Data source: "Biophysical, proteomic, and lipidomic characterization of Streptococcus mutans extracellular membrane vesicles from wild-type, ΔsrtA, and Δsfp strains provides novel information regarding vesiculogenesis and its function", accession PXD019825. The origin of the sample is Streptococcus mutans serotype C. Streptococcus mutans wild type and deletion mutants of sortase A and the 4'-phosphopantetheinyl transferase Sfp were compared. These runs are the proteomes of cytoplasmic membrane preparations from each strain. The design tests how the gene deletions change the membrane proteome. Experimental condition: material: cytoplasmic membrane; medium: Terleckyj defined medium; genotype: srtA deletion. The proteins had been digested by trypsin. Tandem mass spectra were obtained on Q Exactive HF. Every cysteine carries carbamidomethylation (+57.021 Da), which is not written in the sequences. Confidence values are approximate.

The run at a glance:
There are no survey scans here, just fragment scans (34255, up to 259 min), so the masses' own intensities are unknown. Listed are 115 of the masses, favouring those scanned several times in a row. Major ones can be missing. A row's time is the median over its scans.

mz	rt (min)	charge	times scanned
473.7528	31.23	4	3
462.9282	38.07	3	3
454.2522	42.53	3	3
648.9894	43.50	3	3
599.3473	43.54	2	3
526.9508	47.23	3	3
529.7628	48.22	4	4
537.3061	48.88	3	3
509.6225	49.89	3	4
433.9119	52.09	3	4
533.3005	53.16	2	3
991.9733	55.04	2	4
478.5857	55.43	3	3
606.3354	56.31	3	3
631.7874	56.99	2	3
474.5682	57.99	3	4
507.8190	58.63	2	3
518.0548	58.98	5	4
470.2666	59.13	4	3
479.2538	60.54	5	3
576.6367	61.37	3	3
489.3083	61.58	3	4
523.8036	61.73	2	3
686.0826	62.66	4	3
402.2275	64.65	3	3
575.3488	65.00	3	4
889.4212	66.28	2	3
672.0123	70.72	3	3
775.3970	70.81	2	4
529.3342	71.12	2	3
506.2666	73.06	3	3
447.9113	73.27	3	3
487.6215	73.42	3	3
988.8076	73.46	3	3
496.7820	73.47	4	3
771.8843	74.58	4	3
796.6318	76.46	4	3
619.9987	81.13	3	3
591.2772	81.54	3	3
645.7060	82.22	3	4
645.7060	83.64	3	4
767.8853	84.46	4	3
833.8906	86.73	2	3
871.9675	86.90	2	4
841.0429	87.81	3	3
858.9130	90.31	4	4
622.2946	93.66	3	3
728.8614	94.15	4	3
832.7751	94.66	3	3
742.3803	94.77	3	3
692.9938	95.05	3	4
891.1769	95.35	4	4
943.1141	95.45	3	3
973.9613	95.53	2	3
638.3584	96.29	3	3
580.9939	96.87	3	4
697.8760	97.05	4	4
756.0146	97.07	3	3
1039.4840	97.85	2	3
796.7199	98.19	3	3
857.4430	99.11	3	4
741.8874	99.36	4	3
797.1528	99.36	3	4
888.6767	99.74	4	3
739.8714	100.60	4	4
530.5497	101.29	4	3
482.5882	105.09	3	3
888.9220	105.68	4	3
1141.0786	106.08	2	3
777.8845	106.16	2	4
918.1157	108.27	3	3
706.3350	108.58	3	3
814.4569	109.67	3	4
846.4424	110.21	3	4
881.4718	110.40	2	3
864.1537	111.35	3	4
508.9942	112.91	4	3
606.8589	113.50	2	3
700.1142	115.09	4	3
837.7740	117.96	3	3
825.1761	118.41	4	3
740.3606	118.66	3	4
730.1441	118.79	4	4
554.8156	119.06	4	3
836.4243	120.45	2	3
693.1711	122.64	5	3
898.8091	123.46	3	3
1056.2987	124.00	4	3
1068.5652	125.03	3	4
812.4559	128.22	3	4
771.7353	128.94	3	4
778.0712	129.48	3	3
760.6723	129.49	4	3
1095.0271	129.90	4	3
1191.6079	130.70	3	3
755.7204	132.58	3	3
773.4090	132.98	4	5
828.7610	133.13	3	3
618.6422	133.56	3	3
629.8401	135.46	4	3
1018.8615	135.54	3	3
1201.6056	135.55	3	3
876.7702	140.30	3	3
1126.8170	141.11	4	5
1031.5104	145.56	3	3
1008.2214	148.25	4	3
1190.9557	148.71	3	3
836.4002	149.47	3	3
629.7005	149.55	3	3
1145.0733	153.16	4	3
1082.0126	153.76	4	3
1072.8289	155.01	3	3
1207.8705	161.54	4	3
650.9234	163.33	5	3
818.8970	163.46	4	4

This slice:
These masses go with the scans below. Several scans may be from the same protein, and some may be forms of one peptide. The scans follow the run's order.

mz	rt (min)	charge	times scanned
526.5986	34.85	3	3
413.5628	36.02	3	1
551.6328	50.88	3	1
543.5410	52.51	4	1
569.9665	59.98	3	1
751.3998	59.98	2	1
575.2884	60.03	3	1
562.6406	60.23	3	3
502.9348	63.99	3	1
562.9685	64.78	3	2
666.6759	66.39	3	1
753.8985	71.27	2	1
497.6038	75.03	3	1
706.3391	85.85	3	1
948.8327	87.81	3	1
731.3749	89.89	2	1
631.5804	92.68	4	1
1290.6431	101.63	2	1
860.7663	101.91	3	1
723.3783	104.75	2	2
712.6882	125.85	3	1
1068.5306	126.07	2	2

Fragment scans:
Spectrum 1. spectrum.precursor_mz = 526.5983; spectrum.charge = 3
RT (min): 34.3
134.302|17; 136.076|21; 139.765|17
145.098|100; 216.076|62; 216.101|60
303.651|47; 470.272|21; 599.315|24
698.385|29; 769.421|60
Putative peptide: TASEYSGLAVESHVK (90%)
Explained peaks:
  470.27 y4
  599.32 y5
  698.39 y6
  769.42 y7
  145.10 a2
  136.08 Imm-Y

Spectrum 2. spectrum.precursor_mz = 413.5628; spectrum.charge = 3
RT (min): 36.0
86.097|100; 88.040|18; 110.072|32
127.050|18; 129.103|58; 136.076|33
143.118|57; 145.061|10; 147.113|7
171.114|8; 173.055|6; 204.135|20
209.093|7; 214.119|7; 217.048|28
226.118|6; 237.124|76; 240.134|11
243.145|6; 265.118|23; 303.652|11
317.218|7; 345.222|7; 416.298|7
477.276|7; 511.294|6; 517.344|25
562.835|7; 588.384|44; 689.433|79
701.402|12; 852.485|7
Putative peptide: DGLTYTATLRK (99%)
Explained peaks:
  147.11 y1
  416.30 y3
  517.34 y4
  588.38 y5
  689.43 y6
  345.22 y6 2+
  852.49 y7
  477.28 y8 2+
  173.06 b2
  129.10 y1-H2O
  88.04 a1
  145.06 a2
  143.12 int. GL-CO
  171.11 int. GL
  237.12 int. TY-CO
  265.12 int. TY
  86.10 Imm-L/I
  136.08 Imm-Y

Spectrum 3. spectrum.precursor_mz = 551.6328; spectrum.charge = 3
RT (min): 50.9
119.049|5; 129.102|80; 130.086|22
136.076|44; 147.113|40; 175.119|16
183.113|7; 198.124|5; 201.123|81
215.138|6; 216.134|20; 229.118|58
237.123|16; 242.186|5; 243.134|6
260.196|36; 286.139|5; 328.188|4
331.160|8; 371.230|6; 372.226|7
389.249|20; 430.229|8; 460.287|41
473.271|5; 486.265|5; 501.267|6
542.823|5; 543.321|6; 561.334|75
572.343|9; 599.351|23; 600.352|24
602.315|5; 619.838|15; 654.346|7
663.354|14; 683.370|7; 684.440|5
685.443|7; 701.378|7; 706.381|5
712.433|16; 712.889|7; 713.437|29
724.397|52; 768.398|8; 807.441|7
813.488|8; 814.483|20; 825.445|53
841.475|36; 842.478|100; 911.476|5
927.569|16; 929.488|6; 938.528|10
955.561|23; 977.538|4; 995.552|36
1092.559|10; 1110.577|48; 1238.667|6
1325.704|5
Putative peptide: VEVSKDGLTYTATLR (99%)
Explained peaks:
  175.12 y1
  389.25 y3
  460.29 y4
  561.33 y5
  724.40 y6
  825.45 y7
  938.53 y8
  995.55 y9
  1110.58 y10
  1238.67 y11
  619.84 y11 2+
  1325.70 y12
  663.35 y12 2+
  712.89 y13 2+
  229.12 b2
  328.19 b3
  929.49 b9
  1092.56 b10
  372.23 y3-NH3
  706.38 y6-H2O
  807.44 y7-H2O
  977.54 y9-H2O
  654.35 y12-H2O 2+
  768.40 y14-H2O 2+
  911.48 b9-H2O
  201.12 a2
  198.12 int. SK-H2O
  215.14 int. LT
  216.13 int. SK
  286.14 int. DGL
  331.16 int. SKD
  430.23 int. VSKD
  136.08 Imm-Y

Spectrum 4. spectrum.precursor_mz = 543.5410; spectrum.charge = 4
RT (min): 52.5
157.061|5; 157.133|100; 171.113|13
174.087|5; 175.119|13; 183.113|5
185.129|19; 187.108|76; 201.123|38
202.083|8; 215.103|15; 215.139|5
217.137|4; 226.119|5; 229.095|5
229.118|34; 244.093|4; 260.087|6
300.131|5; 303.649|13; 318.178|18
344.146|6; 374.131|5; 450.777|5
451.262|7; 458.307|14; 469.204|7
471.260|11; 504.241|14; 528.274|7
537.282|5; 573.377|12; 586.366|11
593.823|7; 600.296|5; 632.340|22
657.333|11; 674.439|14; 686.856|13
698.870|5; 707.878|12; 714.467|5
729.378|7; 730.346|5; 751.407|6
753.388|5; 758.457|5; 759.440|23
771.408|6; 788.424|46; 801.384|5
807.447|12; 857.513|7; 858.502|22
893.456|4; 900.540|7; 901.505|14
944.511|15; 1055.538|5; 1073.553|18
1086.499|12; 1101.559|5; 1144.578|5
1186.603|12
Putative peptide: AINSGDIKDLNELGVKADGNK (90%)
Explained peaks:
  318.18 y3
  504.24 y5
  632.34 y6
  788.42 y8
  901.51 y9
  451.26 y9 2+
  1144.58 y11
  686.86 y13 2+
  807.45 y15 2+
  893.46 y17 2+
  185.13 b2
  771.41 y8-NH3
  157.13 a2
  244.09 int. ADG
  260.09 int. SGD
  374.13 int. NSGD

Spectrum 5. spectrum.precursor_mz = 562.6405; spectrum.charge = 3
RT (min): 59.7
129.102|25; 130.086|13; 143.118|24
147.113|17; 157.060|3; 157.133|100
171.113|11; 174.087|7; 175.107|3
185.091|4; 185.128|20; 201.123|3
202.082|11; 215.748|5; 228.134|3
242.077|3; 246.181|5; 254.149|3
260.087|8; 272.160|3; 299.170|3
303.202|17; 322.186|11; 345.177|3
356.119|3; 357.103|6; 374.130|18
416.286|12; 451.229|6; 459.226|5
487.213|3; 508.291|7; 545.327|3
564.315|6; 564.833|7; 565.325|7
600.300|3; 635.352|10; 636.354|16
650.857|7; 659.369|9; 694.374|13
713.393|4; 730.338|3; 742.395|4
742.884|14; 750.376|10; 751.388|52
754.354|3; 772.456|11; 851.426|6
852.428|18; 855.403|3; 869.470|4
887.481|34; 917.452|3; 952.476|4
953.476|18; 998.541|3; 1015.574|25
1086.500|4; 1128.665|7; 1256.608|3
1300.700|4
Putative peptide: AINSGDIKDLNELGVK (99%)
Explained peaks:
  147.11 y1
  246.18 y2
  303.20 y3
  416.29 y4
  545.33 y5
  659.37 y6
  772.46 y7
  887.48 y8
  1015.57 y9
  508.29 y9 2+
  1128.67 y10
  564.83 y10 2+
  1300.70 y12
  650.86 y12 2+
  694.37 y13 2+
  751.39 y14 2+
  185.13 b2
  299.17 b3
  129.10 y1-H2O
  130.09 y1-NH3
  869.47 y8-H2O
  998.54 y9-NH3
  742.40 y14-H2O 2+
  742.88 y14-NH3 2+
  157.13 a2
  143.12 int. LG-CO
  171.11 int. LG
  174.09 int. NS-CO
  202.08 int. NS
  228.13 int. IN
  242.08 int. SGD-H2O
  260.09 int. SGD
  374.13 int. NSGD

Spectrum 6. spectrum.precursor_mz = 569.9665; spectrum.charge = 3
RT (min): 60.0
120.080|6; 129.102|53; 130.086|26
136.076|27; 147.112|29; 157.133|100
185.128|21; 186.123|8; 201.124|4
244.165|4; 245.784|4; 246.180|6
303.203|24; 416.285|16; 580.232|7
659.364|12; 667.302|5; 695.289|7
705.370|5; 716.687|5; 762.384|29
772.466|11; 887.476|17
Against scan 5, the neutral mass is about 21.98 Da heavier. The peaks in common include that scan's b2, y1, y2, y3, y4, y6 and y8. Moved by the same mass, divided by the ion's charge: scan 5's y13 2+ to 705.37, y14 2+ to 762.38.
Putative peptide: AINSGDIKDLNELGVK, carrying a sodium ion in place of a proton (+21.982 Da) at an undetermined site (90%)
Explained peaks:
  147.11 y1
  246.18 y2
  303.20 y3
  416.29 y4
  659.36 y6
  887.48 y8
  705.37 y13 2+
  762.38 y14 2+
  185.13 b2
  580.23 b6
  129.10 y1-H2O
  130.09 y1-NH3
  157.13 a2

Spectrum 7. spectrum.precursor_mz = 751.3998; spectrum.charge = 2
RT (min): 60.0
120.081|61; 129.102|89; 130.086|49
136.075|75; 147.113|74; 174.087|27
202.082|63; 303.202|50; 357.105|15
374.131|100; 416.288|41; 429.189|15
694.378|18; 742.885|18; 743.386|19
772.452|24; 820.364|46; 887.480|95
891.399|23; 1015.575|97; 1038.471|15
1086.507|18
Compared with scan 5, the neutral mass is about 184.11 Da lighter. Shared peaks include scan 5's y1, y3, y4, y7, y8, y9 and y13 2+.
Putative peptide: NSGDIKDLNELGVK (99%)
Explained peaks:
  147.11 y1
  303.20 y3
  416.29 y4
  772.45 y7
  887.48 y8
  1015.58 y9
  694.38 y13 2+
  202.08 b2
  374.13 b4
  1086.51 b10
  129.10 y1-H2O
  130.09 y1-NH3
  357.11 b4-NH3
  174.09 a2
  742.89 precursor-NH3 2+
  743.39 precursor-NH3 2+ 13C

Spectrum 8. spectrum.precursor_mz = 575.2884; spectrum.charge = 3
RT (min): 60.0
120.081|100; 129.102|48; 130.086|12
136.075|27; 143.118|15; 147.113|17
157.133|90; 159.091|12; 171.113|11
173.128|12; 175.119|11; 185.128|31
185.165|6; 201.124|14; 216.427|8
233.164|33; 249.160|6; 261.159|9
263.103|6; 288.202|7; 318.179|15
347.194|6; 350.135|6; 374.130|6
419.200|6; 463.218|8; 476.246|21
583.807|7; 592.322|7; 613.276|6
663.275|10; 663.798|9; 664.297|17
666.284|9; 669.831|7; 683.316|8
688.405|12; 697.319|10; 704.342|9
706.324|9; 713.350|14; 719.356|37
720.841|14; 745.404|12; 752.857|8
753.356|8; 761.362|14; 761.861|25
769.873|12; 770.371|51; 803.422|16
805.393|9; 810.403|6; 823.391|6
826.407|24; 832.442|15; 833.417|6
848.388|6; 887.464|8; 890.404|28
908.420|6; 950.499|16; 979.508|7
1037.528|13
Compared with scan 5, this peptide measures about 37.94 Da heavier. The peaks in common include scan 5's b2 and y1. Shifted by that mass, divided by the ion's charge: that scan's y6 to 697.32, y7 to 810.40, y10 2+ to 583.81, y12 2+ to 669.83, y13 2+ to 713.35.
Putative peptide: AINSGDIKDLNELGVK with a calcium ion in place of two protons (+37.947 Da) (unlocalised) (90%)
Explained peaks:
  147.11 y1
  697.32 y6
  810.40 y7
  463.22 y8 2+
  583.81 y10 2+
  669.83 y12 2+
  713.35 y13 2+
  770.37 y14 2+
  185.13 b2
  129.10 y1-H2O
  130.09 y1-NH3
  704.34 y13-H2O 2+
  761.36 y14-H2O 2+
  761.86 y14-NH3 2+
  157.13 a2
  374.13 int. NSGD

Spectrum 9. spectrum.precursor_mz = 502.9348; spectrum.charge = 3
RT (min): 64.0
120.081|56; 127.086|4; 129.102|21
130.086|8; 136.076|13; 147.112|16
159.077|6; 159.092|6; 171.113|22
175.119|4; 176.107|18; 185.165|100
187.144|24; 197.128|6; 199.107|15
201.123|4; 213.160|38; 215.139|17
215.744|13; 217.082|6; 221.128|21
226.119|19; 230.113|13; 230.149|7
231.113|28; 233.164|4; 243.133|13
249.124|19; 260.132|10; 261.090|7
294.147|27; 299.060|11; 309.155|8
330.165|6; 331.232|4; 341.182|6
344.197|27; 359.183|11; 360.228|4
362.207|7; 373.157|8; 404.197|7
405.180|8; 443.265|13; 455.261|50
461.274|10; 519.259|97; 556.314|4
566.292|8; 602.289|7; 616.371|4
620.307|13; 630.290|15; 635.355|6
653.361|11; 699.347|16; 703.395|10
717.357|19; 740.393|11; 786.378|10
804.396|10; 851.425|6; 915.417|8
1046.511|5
Putative peptide: VIFTLESPTPQM[Oxidation]K (99%)
Explained peaks:
  147.11 y1
  294.15 y2
  519.26 y4
  260.13 y4 2+
  620.31 y5
  717.36 y6
  359.18 y6 2+
  804.40 y7
  1046.51 y9
  213.16 b2
  360.23 b3
  461.27 b4
  703.40 b6
  129.10 y1-H2O
  130.09 y1-NH3
  230.15 y2-CH4SO
  404.20 y3-H2O
  405.18 y3-NH3
  455.26 y4-CH4SO
  602.29 y5-H2O
  653.36 y6-CH4SO
  699.35 y6-H2O
  740.39 y7-CH4SO
  786.38 y7-H2O
  915.42 y8-H2O
  443.27 b4-H2O
  185.17 a2
  171.11 int. PT-CO
  187.14 int. TL-CO
  197.13 int. TL-H2O
  199.11 int. PT
  215.14 int. TL
  217.08 int. ES
  221.13 int. FT-CO
  226.12 int. PQ
  231.11 int. FT-H2O
  243.13 int. LE
  249.12 int. FT
  330.17 int. LES
  344.20 int. IFT-H2O
  362.21 int. IFT
  120.08 Imm-F

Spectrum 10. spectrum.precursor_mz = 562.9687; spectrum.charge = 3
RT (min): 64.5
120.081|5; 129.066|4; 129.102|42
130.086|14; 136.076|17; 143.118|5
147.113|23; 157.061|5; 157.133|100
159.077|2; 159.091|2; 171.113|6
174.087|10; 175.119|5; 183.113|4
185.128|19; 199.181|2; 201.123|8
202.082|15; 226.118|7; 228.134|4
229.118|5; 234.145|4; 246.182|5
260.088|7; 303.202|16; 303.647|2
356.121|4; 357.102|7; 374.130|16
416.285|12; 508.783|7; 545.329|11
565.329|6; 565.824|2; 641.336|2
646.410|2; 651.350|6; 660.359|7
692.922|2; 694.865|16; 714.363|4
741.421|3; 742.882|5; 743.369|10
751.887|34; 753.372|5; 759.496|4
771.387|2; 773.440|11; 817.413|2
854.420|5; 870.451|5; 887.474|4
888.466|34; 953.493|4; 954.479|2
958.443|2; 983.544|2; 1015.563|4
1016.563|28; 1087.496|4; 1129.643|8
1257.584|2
Relative to scan 5, this peptide measures about 0.98 Da heavier. Recurring here: that scan's b2, y1, y2, y3, y4 and y5. Moved by the same mass, divided by the ion's charge: that scan's y6 to 660.36, y7 to 773.44, y8 to 888.47, y9 to 1016.56, y9 2+ to 508.78.
Putative peptide: AINSGDIKDLN[Deamidated]ELGVK (99%)
Explained peaks:
  147.11 y1
  246.18 y2
  303.20 y3
  416.29 y4
  545.33 y5
  660.36 y6
  773.44 y7
  888.47 y8
  1016.56 y9
  508.78 y9 2+
  1129.64 y10
  565.33 y10 2+
  651.35 y12 2+
  694.87 y13 2+
  751.89 y14 2+
  185.13 b2
  129.10 y1-H2O
  130.09 y1-NH3
  870.45 y8-H2O
  742.88 y14-H2O 2+
  743.37 y14-NH3 2+
  157.13 a2
  143.12 int. LG-CO
  171.11 int. LG
  174.09 int. NS-CO
  201.12 int. DI-CO
  202.08 int. NS
  228.13 int. IN
  229.12 int. DI
  260.09 int. SGD
  374.13 int. NSGD

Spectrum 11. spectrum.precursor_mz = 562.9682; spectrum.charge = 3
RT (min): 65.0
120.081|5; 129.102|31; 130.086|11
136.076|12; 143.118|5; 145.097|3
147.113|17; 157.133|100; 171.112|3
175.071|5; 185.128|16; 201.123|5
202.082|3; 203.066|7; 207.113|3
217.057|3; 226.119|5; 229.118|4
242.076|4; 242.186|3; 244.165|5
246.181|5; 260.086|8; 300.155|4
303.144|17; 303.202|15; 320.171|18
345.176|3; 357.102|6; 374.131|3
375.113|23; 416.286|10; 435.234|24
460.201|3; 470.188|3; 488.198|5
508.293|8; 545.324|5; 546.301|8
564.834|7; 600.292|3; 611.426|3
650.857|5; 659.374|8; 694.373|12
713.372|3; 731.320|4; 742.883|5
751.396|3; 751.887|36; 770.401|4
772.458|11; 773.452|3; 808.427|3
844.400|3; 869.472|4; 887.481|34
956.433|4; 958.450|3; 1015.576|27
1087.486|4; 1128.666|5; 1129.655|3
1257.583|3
The same precursor as scan 10. A modification may sit on another residue here, which would move the fragments between the two sites. Shared peaks include scan 10's b2, y1, y2, y3, y4, y5 and y14 2+.
Putative peptide: AIN[Deamidated]SGDIKDLNELGVK (99%)
Explained peaks:
  147.11 y1
  246.18 y2
  303.20 y3
  416.29 y4
  545.32 y5
  659.37 y6
  772.46 y7
  887.48 y8
  1015.58 y9
  508.29 y9 2+
  1128.67 y10
  564.83 y10 2+
  650.86 y12 2+
  694.37 y13 2+
  751.89 y14 2+
  808.43 y15 2+
  185.13 b2
  300.16 b3
  129.10 y1-H2O
  130.09 y1-NH3
  869.47 y8-H2O
  742.88 y14-H2O 2+
  157.13 a2
  143.12 int. LG-CO
  171.11 int. LG
  175.07 int. N[Deamidated]S-CO
  201.12 int. IN[Deamidated]-CO
  203.07 int. N[Deamidated]S
  229.12 int. IN[Deamidated]
  242.08 int. N[Deamidated]SG-H2O
  242.19 int. IK
  260.09 int. N[Deamidated]SG
  375.11 int. N[Deamidated]SGD

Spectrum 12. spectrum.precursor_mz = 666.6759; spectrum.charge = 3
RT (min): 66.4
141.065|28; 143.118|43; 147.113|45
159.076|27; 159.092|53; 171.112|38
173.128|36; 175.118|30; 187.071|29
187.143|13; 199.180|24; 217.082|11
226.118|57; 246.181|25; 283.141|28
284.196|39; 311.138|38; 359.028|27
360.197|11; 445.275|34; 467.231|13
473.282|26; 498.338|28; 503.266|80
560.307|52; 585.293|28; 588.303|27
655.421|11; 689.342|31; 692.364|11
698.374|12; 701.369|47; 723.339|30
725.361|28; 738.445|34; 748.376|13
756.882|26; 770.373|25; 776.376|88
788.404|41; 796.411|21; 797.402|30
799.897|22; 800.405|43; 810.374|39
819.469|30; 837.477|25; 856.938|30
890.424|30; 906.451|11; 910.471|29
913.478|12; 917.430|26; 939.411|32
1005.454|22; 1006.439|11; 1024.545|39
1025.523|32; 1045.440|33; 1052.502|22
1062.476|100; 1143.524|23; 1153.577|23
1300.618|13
Putative peptide: ADGNKVIFTLESPTPQMK with a sodium ion in place of a proton (+21.982 Da) (unlocalised) (90%)
Explained peaks:
  147.11 y1
  503.27 y4
  701.37 y6
  788.40 y7
  939.41 y8
  1052.50 y9
  1300.62 y11
  756.88 y13 2+
  187.07 b2
  585.29 b6
  698.37 b7
  748.38 b14 2+
  770.37 y7-H2O
  689.34 b13-NH3 2+
  917.43 b17-H2O 2+
  159.08 a2

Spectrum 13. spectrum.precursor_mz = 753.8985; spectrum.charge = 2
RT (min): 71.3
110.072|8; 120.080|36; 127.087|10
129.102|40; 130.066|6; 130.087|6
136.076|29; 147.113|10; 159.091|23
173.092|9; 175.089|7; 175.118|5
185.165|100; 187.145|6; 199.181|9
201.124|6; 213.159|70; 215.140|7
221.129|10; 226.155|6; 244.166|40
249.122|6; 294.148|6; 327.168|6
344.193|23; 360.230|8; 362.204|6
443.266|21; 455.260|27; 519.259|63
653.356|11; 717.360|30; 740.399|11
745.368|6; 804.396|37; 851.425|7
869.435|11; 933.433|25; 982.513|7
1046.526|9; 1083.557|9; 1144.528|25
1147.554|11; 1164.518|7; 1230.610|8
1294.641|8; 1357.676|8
Same neutral mass as scan 9, in a different charge state, but 7 min later. Recurring here: scan 9's b2, b3, y1, y2, y4, y6, y7 and y9.
Putative peptide: VIFTLESPTPQM[Oxidation]K (99%)
Explained peaks:
  147.11 y1
  294.15 y2
  519.26 y4
  717.36 y6
  804.40 y7
  933.43 y8
  1046.53 y9
  1147.55 y10
  1294.64 y11
  213.16 b2
  360.23 b3
  129.10 y1-H2O
  130.09 y1-NH3
  455.26 y4-CH4SO
  740.40 y7-CH4SO
  869.44 y8-CH4SO
  443.27 b4-H2O
  185.17 a2
  187.15 int. TL-CO
  215.14 int. TL
  221.13 int. FT-CO
  249.12 int. FT
  327.17 int. TPQ
  362.20 int. IFT
  120.08 Imm-F

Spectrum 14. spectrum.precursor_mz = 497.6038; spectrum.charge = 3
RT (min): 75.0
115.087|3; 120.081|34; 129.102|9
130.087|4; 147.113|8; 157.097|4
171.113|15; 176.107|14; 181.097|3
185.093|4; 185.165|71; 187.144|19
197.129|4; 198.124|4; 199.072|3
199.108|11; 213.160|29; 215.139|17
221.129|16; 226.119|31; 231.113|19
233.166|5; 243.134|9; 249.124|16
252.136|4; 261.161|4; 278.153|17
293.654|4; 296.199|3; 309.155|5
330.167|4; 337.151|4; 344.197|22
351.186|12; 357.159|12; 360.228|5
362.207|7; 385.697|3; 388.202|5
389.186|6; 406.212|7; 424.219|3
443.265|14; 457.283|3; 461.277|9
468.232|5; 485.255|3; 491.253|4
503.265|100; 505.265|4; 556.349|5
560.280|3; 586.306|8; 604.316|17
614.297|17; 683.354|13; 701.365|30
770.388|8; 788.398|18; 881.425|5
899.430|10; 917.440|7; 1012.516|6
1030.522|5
Relative to scan 13, this peptide measures about 15.99 Da lighter. Recurring here: that scan's b2, b3 and y1. Moved by the same mass: scan 13's y2 to 278.15, y4 to 503.27, y6 to 701.37, y7 to 788.40, y8 to 917.44.
Putative peptide: VIFTLESPTPQMK (99%)
Explained peaks:
  147.11 y1
  278.15 y2
  406.21 y3
  503.27 y4
  252.14 y4 2+
  604.32 y5
  701.37 y6
  351.19 y6 2+
  788.40 y7
  917.44 y8
  1030.52 y9
  213.16 b2
  360.23 b3
  461.28 b4
  129.10 y1-H2O
  130.09 y1-NH3
  388.20 y3-H2O
  389.19 y3-NH3
  485.26 y4-H2O
  586.31 y5-H2O
  293.65 y5-H2O 2+
  683.35 y6-H2O
  770.39 y7-H2O
  385.70 y7-H2O 2+
  899.43 y8-H2O
  1012.52 y9-H2O
  443.27 b4-H2O
  556.35 b5-H2O
  185.17 a2
  157.10 int. SP-CO
  171.11 int. PT-CO
  181.10 int. PT-H2O
  185.09 int. SP
  187.14 int. TL-CO
  197.13 int. TL-H2O
  198.12 int. PQ-CO
  199.11 int. PT
  215.14 int. TL
  221.13 int. FT-CO
  226.12 int. PQ
  231.11 int. FT-H2O
  233.17 int. IF-CO
  243.13 int. LE
  249.12 int. FT
  261.16 int. IF
  330.17 int. LES
  344.20 int. IFT-H2O
  357.16 int. PQM
  362.21 int. IFT
  424.22 int. PTPQ
  491.25 int. FTLE
  120.08 Imm-F

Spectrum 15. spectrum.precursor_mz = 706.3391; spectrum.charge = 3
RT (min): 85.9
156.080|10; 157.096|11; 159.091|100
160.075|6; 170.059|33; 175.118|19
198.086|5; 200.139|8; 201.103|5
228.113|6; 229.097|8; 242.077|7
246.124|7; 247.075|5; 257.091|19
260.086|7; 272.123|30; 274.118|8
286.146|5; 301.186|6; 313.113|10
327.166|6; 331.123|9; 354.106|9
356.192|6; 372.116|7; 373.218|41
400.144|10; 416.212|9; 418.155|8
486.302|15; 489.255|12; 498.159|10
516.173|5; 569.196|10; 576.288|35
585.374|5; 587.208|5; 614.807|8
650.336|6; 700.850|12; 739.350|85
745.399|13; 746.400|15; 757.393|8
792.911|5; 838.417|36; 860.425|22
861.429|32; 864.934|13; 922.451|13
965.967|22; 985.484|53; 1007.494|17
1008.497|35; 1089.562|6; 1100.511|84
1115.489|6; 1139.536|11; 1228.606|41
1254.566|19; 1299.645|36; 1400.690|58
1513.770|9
Putative peptide: WSDGSAITAKDFVYSWQR (99%)
Explained peaks:
  175.12 y1
  489.26 y3
  576.29 y4
  739.35 y5
  838.42 y6
  985.48 y7
  1100.51 y8
  1228.61 y9
  614.81 y9 2+
  1299.65 y10
  1400.69 y11
  700.85 y11 2+
  1513.77 y12
  757.39 y12 2+
  792.91 y13 2+
  864.93 y15 2+
  922.45 y16 2+
  965.97 y17 2+
  274.12 b2
  1115.49 b11-NH3
  246.12 a2
  200.14 int. AK
  242.08 int. SDG-H2O
  260.09 int. SDG
  301.19 int. TAK
  331.12 int. DGSA
  416.21 int. TAKD
  159.09 Imm-W

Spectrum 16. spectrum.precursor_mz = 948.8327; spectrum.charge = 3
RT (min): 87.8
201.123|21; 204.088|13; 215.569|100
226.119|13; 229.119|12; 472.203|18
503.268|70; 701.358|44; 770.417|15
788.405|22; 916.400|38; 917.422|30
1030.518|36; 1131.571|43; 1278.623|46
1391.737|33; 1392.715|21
Against scan 14, this peptide measures about 1353.69 Da heavier. Shared peaks include scan 14's y4, y6, y7, y8 and y9.
Putative peptide: DLNELGVKADGNKVIFTLESPTPQMK (90%)
Explained peaks:
  503.27 y4
  701.36 y6
  788.41 y7
  917.42 y8
  1030.52 y9
  1131.57 y10
  1278.62 y11
  1391.74 y12
  229.12 b2
  472.20 b4
  201.12 a2
  226.12 int. PQ

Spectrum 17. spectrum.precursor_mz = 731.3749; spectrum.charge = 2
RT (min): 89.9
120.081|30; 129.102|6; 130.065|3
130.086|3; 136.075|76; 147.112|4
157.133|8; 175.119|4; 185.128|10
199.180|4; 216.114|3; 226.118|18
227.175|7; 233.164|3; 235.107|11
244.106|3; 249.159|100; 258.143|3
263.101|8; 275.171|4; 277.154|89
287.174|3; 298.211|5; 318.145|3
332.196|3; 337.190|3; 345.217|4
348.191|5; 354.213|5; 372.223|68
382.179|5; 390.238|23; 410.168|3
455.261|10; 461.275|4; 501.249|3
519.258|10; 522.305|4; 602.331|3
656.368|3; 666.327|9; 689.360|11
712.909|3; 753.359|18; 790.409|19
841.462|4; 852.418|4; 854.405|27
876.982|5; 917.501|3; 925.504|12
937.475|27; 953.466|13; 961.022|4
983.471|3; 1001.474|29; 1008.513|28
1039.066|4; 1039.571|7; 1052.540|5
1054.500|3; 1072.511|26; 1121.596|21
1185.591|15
Putative peptide: YLLAFTSFM[Oxidation]PQK (99%)
Explained peaks:
  147.11 y1
  275.17 y2
  372.22 y3
  519.26 y4
  666.33 y5
  753.36 y6
  854.41 y7
  1001.47 y8
  1072.51 y9
  1185.59 y10
  277.15 b2
  390.24 b3
  461.28 b4
  129.10 y1-H2O
  130.09 y1-NH3
  258.14 y2-NH3
  354.21 y3-H2O
  455.26 y4-CH4SO
  501.25 y4-H2O
  602.33 y5-CH4SO
  689.36 y6-CH4SO
  790.41 y7-CH4SO
  937.48 y8-CH4SO
  983.47 y8-H2O
  1008.51 y9-CH4SO
  1054.50 y9-H2O
  1121.60 y10-CH4SO
  249.16 a2
  157.13 int. LA-CO
  185.13 int. LA
  199.18 int. LL-CO
  226.12 int. PQ
  227.18 int. LL
  235.11 int. SF
  298.21 int. LLA
  332.20 int. LAF
  120.08 Imm-F
  136.08 Imm-Y

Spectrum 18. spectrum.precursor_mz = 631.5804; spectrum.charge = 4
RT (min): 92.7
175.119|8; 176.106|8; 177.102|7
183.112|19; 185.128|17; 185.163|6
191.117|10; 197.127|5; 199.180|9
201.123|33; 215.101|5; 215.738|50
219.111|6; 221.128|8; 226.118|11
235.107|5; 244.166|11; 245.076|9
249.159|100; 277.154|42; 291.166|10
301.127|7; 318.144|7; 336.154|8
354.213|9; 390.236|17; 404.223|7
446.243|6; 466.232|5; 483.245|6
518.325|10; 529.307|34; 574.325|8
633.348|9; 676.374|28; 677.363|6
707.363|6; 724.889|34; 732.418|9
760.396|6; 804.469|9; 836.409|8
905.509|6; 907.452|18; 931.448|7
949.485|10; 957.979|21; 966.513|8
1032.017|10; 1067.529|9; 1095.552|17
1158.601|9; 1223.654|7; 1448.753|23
Putative peptide: YLLAFTSFMPQKQ[Deamidated]SFVDKVGSK with an M+1 precursor (90%)
Explained peaks:
  291.17 y3
  518.33 y5
  633.35 y6
  732.42 y7
  966.51 y9
  1095.55 y10
  1223.65 y11
  676.37 y12 2+
  1448.75 y13
  724.89 y13 2+
  907.45 y16 2+
  957.98 y17 2+
  277.15 b2
  390.24 b3
  949.49 y9-NH3
  249.16 a2
  185.13 int. LA
  191.12 int. AF-CO
  215.10 int. VD
  219.11 int. AF
  226.12 int. PQ
  235.11 int. SF
  318.14 int. FTS-H2O
  336.15 int. FTS
  354.21 int. PQK

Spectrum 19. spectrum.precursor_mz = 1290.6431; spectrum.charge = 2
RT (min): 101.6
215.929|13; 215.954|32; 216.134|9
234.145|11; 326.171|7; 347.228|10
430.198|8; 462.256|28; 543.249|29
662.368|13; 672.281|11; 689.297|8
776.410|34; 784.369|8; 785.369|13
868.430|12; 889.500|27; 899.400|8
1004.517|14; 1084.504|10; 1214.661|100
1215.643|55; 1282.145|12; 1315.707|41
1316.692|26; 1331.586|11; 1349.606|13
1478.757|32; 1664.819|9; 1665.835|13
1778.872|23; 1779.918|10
Putative peptide: no peptide assigned

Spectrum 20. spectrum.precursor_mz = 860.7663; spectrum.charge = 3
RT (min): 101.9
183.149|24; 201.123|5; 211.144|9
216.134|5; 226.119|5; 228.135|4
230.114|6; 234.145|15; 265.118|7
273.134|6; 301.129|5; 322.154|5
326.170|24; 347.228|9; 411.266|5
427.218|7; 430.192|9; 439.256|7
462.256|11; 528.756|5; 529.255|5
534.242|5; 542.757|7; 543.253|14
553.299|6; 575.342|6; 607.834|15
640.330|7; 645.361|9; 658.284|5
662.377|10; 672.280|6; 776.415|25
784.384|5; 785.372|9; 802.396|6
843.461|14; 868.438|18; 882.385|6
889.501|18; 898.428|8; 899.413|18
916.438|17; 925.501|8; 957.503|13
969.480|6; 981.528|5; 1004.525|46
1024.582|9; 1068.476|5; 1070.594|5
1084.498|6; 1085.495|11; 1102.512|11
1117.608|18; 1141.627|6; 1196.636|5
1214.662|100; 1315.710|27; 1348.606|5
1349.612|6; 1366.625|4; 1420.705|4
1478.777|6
Putative peptide: unassigned

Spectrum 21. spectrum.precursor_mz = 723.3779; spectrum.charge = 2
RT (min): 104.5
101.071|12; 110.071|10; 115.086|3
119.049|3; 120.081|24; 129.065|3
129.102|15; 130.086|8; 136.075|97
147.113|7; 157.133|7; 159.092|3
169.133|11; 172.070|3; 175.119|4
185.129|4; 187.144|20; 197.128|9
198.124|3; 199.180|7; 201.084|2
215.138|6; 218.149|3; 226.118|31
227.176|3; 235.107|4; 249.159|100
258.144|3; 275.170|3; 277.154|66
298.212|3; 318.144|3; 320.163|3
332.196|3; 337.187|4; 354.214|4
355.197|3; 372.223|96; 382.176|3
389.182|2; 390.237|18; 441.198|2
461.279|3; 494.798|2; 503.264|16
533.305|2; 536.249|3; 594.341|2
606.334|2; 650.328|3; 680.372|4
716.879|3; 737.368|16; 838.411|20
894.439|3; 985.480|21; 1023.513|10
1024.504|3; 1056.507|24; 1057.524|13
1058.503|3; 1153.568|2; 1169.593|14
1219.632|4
Against scan 17, the neutral mass is about 15.99 Da lighter. Recurring here: scan 17's b2, b3, b4, y1, y2 and y3. Shifted by that mass: scan 17's y4 to 503.26, y5 to 650.33, y6 to 737.37, y7 to 838.41, y8 to 985.48.
Putative peptide: YLLAFTSFMPQK (99%)
Explained peaks:
  147.11 y1
  275.17 y2
  372.22 y3
  503.26 y4
  650.33 y5
  737.37 y6
  838.41 y7
  985.48 y8
  1056.51 y9
  1169.59 y10
  277.15 b2
  390.24 b3
  461.28 b4
  129.10 y1-H2O
  130.09 y1-NH3
  258.14 y2-NH3
  354.21 y3-H2O
  355.20 y3-NH3
  1153.57 b10-H2O
  249.16 a2
  157.13 int. LA-CO
  185.13 int. LA
  198.12 int. PQ-CO
  199.18 int. LL-CO
  226.12 int. PQ
  227.18 int. LL
  235.11 int. SF
  298.21 int. LLA
  332.20 int. LAF
  101.07 Imm-Q
  120.08 Imm-F
  136.08 Imm-Y

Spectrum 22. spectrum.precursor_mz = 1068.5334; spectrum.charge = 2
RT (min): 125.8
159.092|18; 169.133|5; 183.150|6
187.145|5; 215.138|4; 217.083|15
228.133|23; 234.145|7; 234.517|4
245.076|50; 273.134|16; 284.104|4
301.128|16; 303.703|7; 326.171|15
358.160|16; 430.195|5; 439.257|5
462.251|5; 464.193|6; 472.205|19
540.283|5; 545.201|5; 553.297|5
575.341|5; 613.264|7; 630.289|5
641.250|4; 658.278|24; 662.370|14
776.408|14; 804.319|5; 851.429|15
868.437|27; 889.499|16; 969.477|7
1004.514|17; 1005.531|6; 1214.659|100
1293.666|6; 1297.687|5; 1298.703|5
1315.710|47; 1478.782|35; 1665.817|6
Putative peptide: unknown

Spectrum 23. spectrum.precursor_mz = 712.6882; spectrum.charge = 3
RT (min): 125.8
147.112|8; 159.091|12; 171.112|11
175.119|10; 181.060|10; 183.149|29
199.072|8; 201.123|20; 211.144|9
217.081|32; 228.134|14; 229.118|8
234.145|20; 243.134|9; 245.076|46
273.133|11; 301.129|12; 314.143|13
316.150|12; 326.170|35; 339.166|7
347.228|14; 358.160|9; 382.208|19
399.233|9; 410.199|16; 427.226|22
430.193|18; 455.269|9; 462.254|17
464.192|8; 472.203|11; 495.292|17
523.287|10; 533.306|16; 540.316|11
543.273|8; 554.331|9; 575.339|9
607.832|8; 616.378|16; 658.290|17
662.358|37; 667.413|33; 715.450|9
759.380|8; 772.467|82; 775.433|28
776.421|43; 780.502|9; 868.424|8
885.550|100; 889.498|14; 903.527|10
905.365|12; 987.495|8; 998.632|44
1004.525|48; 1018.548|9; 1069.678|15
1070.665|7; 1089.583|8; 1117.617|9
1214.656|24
Putative peptide: no reliable match

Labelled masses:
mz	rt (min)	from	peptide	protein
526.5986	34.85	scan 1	TASEYSGLAVESHVK	oppA
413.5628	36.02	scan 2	DGLTYTATLRK	oppA
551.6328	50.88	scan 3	VEVSKDGLTYTATLR	oppA
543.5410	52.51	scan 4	AINSGDIKDLNELGVKADGNK	oppA
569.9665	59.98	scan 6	AINSGDIKDLNELGVK plus a sodium ion in place of a proton (+21.982 Da), site not determined	oppA
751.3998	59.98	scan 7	NSGDIKDLNELGVK	oppA
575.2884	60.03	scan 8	AINSGDIKDLNELGVK with a calcium ion in place of two protons (+37.947 Da) (unlocalised)	oppA
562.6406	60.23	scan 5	AINSGDIKDLNELGVK	oppA
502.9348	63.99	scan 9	VIFTLESPTPQM[Oxidation]K	oppA
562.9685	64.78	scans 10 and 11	AIN[Deamidated]SGDIKDLNELGVK	oppA
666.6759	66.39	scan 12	ADGNKVIFTLESPTPQMK + a sodium ion in place of a proton (+21.982 Da) (site open)	oppA
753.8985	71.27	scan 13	VIFTLESPTPQM[Oxidation]K	oppA
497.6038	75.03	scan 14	VIFTLESPTPQMK	oppA
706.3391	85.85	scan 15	WSDGSAITAKDFVYSWQR	oppA
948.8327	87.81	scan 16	DLNELGVKADGNKVIFTLESPTPQMK	oppA
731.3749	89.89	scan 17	YLLAFTSFM[Oxidation]PQK	oppA
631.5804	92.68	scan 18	YLLAFTSFMPQKQ[Deamidated]SFVDKVGSK with an M+1 precursor	oppA
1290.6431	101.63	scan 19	unlabelled	-
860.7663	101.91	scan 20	unlabelled	-
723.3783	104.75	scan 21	YLLAFTSFMPQK	oppA
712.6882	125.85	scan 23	unlabelled	-
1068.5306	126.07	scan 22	unlabelled	-

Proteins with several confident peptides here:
- Scans 1, 2, 3, 4, 5, 6, 7, 8, 9, 10, 11, 12, 13, 14, 15, 16, 17, 18 and 21: 12 peptides of Oligopeptide ABC transporter, substrate-binding protein OppA (oppA, Q8DW25). These scans cover residues 89-104, 108-125, 131-145 and 149-204 of its 549 residues.